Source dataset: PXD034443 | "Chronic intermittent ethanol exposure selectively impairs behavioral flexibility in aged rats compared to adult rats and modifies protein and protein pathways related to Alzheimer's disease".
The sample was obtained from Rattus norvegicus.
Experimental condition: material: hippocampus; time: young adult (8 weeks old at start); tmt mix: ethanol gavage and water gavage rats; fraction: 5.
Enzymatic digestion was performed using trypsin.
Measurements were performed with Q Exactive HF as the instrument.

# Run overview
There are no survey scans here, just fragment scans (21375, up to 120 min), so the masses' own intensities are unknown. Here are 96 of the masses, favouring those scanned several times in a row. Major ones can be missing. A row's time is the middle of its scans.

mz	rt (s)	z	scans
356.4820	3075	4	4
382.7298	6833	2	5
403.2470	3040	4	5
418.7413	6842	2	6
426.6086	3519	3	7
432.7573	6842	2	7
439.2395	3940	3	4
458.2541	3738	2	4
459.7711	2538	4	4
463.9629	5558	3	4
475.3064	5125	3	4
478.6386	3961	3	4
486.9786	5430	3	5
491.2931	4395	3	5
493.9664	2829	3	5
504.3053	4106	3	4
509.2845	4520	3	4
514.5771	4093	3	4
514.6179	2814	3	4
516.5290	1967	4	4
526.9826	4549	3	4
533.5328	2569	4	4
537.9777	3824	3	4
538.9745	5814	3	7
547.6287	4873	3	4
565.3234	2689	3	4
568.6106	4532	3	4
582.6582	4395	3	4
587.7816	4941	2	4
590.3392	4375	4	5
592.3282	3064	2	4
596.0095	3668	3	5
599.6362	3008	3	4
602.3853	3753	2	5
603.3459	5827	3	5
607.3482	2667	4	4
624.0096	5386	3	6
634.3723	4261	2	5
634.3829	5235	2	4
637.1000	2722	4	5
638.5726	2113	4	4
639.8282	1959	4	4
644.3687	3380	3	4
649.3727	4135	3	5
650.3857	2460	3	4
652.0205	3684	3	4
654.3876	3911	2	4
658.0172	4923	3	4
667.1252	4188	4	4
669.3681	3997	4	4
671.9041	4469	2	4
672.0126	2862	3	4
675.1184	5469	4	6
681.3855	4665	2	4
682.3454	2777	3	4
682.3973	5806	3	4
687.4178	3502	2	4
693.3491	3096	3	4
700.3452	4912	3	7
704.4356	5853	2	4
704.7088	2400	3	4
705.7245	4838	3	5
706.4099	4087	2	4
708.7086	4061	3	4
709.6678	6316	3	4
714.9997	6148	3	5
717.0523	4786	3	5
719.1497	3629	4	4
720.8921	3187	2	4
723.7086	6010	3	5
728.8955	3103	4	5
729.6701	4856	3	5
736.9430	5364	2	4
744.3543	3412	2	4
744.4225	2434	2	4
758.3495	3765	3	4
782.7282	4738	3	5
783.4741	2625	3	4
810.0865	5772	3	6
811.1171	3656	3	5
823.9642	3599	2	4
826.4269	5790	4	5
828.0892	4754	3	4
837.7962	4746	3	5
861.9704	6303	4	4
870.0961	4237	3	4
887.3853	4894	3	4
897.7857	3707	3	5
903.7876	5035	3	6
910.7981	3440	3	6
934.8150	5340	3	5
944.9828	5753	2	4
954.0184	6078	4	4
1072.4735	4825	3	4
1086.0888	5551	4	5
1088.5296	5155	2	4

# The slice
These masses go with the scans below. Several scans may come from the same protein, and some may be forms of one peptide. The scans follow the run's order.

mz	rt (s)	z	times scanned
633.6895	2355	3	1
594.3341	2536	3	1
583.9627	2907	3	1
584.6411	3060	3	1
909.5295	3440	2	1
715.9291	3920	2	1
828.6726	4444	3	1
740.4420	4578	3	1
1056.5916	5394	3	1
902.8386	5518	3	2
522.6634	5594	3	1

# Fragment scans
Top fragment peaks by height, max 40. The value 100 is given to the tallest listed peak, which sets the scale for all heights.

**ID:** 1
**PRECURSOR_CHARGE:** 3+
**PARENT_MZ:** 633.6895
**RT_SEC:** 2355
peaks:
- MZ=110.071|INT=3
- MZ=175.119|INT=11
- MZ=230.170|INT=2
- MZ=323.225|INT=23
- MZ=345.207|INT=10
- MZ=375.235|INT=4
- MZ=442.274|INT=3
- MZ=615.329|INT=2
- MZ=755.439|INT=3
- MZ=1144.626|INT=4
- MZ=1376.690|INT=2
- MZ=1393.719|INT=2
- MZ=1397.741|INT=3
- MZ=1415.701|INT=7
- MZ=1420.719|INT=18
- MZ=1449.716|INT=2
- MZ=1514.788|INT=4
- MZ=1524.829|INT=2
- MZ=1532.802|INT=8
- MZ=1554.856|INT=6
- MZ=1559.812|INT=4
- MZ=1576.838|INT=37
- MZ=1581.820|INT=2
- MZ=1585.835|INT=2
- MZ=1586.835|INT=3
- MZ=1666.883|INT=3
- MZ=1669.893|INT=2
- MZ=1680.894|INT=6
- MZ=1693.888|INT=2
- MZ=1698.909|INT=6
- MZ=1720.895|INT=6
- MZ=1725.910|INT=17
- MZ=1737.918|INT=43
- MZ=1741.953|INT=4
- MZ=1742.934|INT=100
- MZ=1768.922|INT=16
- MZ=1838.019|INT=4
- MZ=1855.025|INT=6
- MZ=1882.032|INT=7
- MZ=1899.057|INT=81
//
Suggested sequence: unassigned

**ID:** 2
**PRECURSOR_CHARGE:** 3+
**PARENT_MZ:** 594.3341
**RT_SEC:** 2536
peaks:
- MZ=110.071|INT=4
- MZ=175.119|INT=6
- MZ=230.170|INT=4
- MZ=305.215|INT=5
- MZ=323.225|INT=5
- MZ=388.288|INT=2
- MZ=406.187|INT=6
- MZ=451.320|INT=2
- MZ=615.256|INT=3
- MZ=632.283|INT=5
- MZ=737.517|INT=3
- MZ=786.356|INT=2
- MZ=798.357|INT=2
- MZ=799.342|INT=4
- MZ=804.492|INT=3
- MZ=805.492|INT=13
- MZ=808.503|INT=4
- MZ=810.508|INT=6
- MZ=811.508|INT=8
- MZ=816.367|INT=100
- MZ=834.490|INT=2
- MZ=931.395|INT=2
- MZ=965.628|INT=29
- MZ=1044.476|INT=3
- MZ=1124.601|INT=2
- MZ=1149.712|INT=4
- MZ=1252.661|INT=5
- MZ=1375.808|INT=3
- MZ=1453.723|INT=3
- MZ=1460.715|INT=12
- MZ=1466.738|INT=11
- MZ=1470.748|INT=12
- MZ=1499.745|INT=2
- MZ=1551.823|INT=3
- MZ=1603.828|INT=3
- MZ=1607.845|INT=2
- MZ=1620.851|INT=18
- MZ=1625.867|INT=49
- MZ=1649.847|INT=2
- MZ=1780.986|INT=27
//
Suggested sequence: (+304.21)-K(+304.21)LDPSPEAC(+57.02)R
Posterior probability: 99%
Interpreted peaks:
ion	m/z
y1+	175.119
intact tag	305.215
y3+	406.187
y5-NH3+	615.256
y5+	632.283
b1+	737.517
y7-H2O+	798.357
y7-NH3+	799.342
y7+	816.367
y8+	931.395
b3+	965.628
y9+	1044.476
b5+	1149.712
b7+	1375.808
p+	1780.986

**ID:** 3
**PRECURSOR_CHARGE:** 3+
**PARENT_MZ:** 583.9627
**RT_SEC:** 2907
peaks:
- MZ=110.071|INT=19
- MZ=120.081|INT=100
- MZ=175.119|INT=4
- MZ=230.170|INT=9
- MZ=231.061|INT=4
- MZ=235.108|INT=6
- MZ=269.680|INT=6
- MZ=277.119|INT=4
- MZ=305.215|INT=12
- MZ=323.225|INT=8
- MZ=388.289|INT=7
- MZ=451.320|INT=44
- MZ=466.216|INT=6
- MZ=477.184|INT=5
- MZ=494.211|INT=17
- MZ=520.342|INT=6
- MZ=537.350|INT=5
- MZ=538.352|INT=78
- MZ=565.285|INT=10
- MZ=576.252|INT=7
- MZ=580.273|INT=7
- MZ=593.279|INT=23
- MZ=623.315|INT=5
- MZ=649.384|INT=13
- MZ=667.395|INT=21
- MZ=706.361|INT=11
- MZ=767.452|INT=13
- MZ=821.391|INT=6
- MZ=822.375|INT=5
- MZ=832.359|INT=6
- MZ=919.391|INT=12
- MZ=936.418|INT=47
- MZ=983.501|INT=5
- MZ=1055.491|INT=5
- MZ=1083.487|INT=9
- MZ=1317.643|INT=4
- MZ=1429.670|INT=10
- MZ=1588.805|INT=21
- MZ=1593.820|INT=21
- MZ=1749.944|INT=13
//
Suggested sequence: NGGQHVIDDFESK(+304.21)
Posterior probability: 99%
Interpreted peaks:
ion	m/z
imm. H	110.071
imm. F	120.081
internal DD	231.061
y2++	269.680
internal FE	277.119
intact tag	305.215
y1+	451.320
a5+	466.216
b5-NH3+	477.184
b5+	494.211
y2-H2O+	520.342
y2+	538.352
a6+	565.285
b6-NH3+	576.252
b6+	593.279
y3-H2O+	649.384
y3+	667.395
b7+	706.361
b8+	821.391
b9-NH3+	919.391
b9+	936.418
a10+	1055.491
b10+	1083.487

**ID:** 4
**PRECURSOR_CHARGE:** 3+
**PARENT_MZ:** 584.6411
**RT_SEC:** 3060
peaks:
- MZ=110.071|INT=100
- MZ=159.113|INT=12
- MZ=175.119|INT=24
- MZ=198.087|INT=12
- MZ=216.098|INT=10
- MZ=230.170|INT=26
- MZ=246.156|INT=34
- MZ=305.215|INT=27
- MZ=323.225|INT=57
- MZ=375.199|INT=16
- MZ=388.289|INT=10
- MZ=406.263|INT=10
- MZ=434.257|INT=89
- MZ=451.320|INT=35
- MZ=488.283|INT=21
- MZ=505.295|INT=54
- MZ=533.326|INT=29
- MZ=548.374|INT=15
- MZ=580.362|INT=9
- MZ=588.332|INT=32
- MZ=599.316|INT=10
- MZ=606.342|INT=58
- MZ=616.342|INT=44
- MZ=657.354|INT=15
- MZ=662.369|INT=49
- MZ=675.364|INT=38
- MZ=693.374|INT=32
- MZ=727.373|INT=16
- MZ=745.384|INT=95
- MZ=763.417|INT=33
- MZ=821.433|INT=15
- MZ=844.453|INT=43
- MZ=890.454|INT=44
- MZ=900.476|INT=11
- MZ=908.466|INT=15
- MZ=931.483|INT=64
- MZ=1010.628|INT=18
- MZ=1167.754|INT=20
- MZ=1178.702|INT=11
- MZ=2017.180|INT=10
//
Suggested sequence: (+304.21)-EATSQSVEQLEAR
Posterior probability: 99%
Interpreted peaks:
ion	m/z
y1+	175.119
internal SQ-H2O	198.087
internal SQ	216.098
y2+	246.156
intact tag	305.215
y3+	375.199
a1+	406.263
b1+	434.257
y4+	488.283
b2+	505.295
b3-H2O+	588.332
y5-NH3+	599.316
b3+	606.342
y5+	616.342
b4-H2O+	675.364
b4+	693.374
y6-H2O+	727.373
y6+	745.384
b5+	821.433
y7+	844.453
b6-H2O+	890.454
b6+	908.466
y8+	931.483

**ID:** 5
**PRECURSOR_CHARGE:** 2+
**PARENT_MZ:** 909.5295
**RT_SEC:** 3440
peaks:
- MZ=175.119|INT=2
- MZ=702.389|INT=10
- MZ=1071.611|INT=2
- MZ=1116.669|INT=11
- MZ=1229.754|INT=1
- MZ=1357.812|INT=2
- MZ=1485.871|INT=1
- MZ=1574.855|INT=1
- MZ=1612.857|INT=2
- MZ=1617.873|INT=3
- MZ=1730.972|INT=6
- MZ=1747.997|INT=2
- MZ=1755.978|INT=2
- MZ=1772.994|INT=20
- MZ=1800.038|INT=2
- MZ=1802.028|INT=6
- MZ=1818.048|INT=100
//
Suggested sequence: (+304.21)-GR(+28.03)SALLADIQQGTR
Posterior probability: 35%
Interpreted peaks:
ion	m/z
y1+	175.119
y6+	702.389
b8+	1116.669
b9+	1229.754
b10+	1357.812
b11+	1485.871
p+	1818.048

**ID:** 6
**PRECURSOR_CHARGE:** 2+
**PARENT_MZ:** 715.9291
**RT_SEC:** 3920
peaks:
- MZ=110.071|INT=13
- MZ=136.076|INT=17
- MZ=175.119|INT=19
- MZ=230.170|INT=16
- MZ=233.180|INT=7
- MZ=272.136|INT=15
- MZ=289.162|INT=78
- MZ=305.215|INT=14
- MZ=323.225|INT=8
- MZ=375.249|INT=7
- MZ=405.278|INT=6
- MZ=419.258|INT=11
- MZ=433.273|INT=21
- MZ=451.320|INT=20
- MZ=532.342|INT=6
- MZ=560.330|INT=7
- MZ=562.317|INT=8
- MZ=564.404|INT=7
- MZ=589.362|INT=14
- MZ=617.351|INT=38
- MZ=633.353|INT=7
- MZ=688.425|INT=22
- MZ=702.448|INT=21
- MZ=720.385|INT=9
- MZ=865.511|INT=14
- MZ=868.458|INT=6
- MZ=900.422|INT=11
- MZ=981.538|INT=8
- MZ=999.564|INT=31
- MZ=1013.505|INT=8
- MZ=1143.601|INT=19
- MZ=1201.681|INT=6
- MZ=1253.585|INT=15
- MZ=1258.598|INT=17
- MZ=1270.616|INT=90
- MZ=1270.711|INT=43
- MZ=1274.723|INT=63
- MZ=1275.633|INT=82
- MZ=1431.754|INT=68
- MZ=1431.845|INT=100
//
Suggested sequence: (+304.21)-QEASFLK(+304.21)
Posterior probability: 90%
Interpreted peaks:
ion	m/z
intact tag	305.215
a1+	405.278
b1+	433.273
y1+	451.320
b2+	562.317
y2+	564.404
b3+	633.353
b4+	720.385

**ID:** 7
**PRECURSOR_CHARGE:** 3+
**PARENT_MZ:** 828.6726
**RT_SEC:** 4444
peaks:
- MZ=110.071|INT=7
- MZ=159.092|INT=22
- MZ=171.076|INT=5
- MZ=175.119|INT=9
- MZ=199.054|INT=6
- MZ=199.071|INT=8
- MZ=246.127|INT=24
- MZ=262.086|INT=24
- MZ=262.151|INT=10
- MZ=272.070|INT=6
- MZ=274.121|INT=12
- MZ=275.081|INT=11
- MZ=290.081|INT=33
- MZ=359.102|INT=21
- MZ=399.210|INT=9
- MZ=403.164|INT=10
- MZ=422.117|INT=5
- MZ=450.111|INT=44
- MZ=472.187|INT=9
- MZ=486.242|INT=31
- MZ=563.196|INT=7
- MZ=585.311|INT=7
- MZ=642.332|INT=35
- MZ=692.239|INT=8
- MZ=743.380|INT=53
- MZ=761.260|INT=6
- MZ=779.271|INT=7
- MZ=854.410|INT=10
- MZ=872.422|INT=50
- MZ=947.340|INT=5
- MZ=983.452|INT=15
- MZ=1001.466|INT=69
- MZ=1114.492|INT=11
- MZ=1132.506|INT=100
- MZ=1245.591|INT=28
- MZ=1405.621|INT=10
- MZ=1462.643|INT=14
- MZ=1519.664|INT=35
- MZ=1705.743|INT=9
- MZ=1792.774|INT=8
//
Suggested sequence: C(+57.02)EC(+57.02)IESWGGC(+57.02)IMEETGVSHSR
Posterior probability: 99%
Interpreted peaks:
ion	m/z
imm. H	110.071
imm. W	159.092
y1+	175.119
internal C(+57.02)I-CO	246.127
a2+	262.086
y2+	262.151
b2-H2O+	272.070
internal C(+57.02)I	274.121
internal GGC(+57.02)	275.081
b2+	290.081
y3+	399.210
internal EC(+57.02)I	403.164
a3+	422.117
b3+	450.111
y4+	486.242
b4+	563.196
y5+	585.311
y6+	642.332
b5+	692.239
y7+	743.380
b6-H2O+	761.260
b6+	779.271
y8-H2O+	854.410
y8+	872.422
b7-H2O+	947.340
y9-H2O+	983.452
y9+	1001.466
y10-H2O+	1114.492
y10+	1132.506
y11+	1245.591
y12+	1405.621
y13+	1462.643
y14+	1519.664
y15+	1705.743
y16+	1792.774

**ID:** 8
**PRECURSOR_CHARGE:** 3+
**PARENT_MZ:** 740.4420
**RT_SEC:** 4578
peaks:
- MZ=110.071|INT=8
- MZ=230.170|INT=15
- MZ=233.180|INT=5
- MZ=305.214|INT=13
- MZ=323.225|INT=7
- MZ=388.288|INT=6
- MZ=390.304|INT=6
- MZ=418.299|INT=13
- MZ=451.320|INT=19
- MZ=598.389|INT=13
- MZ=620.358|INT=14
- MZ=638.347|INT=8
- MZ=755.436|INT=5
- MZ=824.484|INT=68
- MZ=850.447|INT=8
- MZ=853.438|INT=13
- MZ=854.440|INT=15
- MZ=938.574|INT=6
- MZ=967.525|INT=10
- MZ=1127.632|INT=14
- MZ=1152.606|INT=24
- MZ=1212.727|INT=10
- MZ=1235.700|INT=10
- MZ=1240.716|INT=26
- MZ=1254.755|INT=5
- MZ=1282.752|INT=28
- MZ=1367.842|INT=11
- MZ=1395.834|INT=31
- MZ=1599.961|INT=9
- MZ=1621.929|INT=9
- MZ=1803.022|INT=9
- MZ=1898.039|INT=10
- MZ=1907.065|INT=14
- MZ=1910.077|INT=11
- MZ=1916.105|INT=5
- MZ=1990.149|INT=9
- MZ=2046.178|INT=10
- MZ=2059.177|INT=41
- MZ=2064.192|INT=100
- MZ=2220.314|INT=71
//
Suggested sequence: (+304.21)-ISDTEK(+304.21)LPEFK(+304.21)
Posterior probability: 99%
Interpreted peaks:
ion	m/z
intact tag	305.214
a1+	390.304
b1+	418.299
y1+	451.320
y2+	598.389
b3+	620.358
y4+	824.484
b5+	850.447
a6+	1254.755
b6+	1282.752
a7+	1367.842
b7+	1395.834
y8+	1599.961
b9+	1621.929

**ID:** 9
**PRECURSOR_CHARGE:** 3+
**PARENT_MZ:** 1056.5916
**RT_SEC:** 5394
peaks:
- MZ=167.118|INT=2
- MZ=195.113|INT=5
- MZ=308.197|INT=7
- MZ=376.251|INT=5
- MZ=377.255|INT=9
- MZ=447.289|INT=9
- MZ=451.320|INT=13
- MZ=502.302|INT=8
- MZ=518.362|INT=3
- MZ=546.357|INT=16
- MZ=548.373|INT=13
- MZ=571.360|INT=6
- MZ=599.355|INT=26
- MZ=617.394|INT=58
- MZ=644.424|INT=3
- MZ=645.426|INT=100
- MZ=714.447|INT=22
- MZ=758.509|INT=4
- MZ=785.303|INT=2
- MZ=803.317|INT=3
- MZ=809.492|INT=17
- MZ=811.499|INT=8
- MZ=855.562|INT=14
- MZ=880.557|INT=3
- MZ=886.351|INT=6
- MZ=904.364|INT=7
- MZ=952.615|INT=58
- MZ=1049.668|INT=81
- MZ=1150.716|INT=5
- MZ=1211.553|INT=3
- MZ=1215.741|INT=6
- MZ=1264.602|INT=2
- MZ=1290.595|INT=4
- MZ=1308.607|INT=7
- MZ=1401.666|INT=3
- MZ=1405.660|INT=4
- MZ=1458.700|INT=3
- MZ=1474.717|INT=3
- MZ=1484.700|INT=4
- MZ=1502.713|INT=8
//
Suggested sequence: (+304.21)-AAVAPPPPPLPGSSNSGSETPPPLPPK(+304.21)
Posterior probability: 99%
Interpreted peaks:
ion	m/z
internal PP-CO	167.118
internal PP	195.113
internal PPL	308.197
b1+	376.251
b2+	447.289
y1+	451.320
internal PPPPL	502.302
a3+	518.362
b3+	546.357
y2+	548.373
internal PPPPPL	599.355
b4+	617.394
y3+	645.426
b5+	714.447
y4+	758.509
b6+	811.499
y5+	855.562
y6+	952.615
y7+	1049.668
y8+	1150.716
b10+	1215.741

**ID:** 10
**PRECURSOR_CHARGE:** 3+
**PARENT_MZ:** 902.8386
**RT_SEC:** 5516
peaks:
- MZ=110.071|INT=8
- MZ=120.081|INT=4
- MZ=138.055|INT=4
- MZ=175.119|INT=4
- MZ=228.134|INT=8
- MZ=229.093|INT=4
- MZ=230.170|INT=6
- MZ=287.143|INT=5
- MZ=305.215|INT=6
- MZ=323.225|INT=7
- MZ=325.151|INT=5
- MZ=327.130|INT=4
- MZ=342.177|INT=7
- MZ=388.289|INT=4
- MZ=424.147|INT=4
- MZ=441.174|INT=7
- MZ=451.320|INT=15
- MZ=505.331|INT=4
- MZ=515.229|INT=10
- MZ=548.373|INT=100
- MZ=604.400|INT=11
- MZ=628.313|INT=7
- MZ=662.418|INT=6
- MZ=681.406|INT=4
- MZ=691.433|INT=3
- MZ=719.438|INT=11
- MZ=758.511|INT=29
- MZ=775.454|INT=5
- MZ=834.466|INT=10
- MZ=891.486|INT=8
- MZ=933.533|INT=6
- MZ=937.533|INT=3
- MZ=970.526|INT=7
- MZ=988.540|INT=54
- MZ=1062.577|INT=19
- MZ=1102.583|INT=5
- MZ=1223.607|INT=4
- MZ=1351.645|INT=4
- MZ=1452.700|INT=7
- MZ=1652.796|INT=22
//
Suggested sequence: (+304.21)-TVVSNQEC(+57.02)ETQAALLPLPK(+304.21)
Posterior probability: 99%
Interpreted peaks:
ion	m/z
intact tag	305.215
y1+	451.320
b2+	505.331
y2+	548.373
b3+	604.400
b4+	691.433
y4+	758.511
b6+	933.533
b7+	1062.577
b9+	1351.645
b10+	1452.700

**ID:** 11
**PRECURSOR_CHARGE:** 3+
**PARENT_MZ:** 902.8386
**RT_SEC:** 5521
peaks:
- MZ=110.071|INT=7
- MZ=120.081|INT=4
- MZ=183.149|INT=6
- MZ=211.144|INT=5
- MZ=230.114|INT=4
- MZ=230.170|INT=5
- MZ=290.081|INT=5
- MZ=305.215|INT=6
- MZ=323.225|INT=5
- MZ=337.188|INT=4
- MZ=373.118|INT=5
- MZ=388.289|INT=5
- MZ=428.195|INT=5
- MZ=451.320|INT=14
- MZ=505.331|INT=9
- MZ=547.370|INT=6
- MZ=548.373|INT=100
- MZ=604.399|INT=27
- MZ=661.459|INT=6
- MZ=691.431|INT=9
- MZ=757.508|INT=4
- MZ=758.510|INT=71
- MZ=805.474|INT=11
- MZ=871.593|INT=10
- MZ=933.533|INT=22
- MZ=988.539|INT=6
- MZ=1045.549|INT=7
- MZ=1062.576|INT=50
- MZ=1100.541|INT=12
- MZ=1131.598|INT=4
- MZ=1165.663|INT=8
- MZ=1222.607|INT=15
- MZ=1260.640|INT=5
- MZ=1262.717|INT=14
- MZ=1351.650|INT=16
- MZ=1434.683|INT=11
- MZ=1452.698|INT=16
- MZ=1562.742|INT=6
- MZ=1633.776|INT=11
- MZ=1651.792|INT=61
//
The same precursor as scan 10 and at about the same time. Recurring here: scan 10's b4+, b6+, b7+, b9+, b10+, y1+, y2+ and y4+.
Suggested sequence: (+304.21)-TVVSNQEC(+57.02)ETQAALLPLPK(+304.21)
Posterior probability: 99%
Interpreted peaks:
ion	m/z
internal LP-CO	183.149
internal LP	211.144
internal TQ	230.114
internal EC(+57.02)	290.081
intact tag	305.215
y1+	451.320
b2+	505.331
y2+	548.373
b3+	604.399
y3+	661.459
b4+	691.431
y4+	758.510
b5+	805.474
y5+	871.593
b6+	933.533
b7-NH3+	1045.549
b7+	1062.576
b8+	1222.607
b9+	1351.650
b10-H2O+	1434.683
b10+	1452.698
b11-H2O+	1562.742
b12-H2O+	1633.776
b12+	1651.792

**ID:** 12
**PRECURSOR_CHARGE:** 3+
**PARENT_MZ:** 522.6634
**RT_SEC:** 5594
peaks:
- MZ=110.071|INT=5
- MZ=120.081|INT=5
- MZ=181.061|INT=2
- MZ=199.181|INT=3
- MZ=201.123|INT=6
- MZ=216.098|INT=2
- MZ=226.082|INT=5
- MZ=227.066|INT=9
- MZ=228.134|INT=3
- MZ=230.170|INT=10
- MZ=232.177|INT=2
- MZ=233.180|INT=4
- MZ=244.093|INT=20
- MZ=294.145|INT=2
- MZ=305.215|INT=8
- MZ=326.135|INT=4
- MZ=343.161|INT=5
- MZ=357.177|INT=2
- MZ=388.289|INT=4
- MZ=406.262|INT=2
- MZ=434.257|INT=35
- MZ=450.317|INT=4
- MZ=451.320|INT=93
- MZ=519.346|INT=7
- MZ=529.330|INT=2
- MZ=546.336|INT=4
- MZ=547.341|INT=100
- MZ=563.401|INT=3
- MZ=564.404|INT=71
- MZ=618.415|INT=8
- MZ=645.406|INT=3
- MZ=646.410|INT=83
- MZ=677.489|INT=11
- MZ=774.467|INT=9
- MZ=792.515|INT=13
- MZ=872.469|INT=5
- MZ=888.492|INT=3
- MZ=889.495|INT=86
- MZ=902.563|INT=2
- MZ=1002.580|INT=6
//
Suggested sequence: (+304.21)-ELVQDLLK(+304.21)
Posterior probability: 99%
Interpreted peaks:
ion	m/z
internal QD-CO	216.098
internal VQ	228.134
internal QD	244.093
intact tag	305.215
internal VQD	343.161
internal QDL	357.177
a1+	406.262
b1+	434.257
y1+	451.320
a2+	519.346
b2-H2O+	529.330
b2+	547.341
y2+	564.404
a3+	618.415
b3+	646.410
y3+	677.489
b4+	774.467
y4+	792.515
b5-NH3+	872.469
b5+	889.495
y5-H2O+	902.563
b6+	1002.580

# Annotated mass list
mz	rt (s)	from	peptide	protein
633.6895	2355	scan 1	unlabelled	-
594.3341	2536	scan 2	(+304.21)-K(+304.21)LDPSPEAC(+57.02)R	Ssh2
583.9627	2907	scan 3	NGGQHVIDDFESK(+304.21)	Wipf3
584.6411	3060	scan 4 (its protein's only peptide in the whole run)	(+304.21)-EATSQSVEQLEAR	Homer3 (rests on one peptide)
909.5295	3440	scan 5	(+304.21)-GR(+28.03)SALLADIQQGTR (only a guess)	Wipf3, if the peptide is right
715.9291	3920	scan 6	(+304.21)-QEASFLK(+304.21)	Cog7
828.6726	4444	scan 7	C(+57.02)EC(+57.02)IESWGGC(+57.02)IMEETGVSHSR	Adam23
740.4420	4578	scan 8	(+304.21)-ISDTEK(+304.21)LPEFK(+304.21)	Phkb
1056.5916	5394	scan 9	(+304.21)-AAVAPPPPPLPGSSNSGSETPPPLPPK(+304.21)	Wipf3
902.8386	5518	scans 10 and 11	(+304.21)-TVVSNQEC(+57.02)ETQAALLPLPK(+304.21)	Ssh2
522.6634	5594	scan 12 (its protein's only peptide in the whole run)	(+304.21)-ELVQDLLK(+304.21)	Sec24a (rests on one peptide)

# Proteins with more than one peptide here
- Scans 2, 10 and 11: 2 peptides of protein-serine/threonine phosphatase (Ssh2, A0ABK0LZ34). These scans cover residues 990-1008 and 1202-1211 of its 1423 residues.
- Scans 3 and 9: 2 peptides of WAS/WASL-interacting protein family member 3 (Wipf3, Q9Z0G8). These scans cover residues 321-347 and 412-424 of its 485 residues. Scan 5 may belong here too.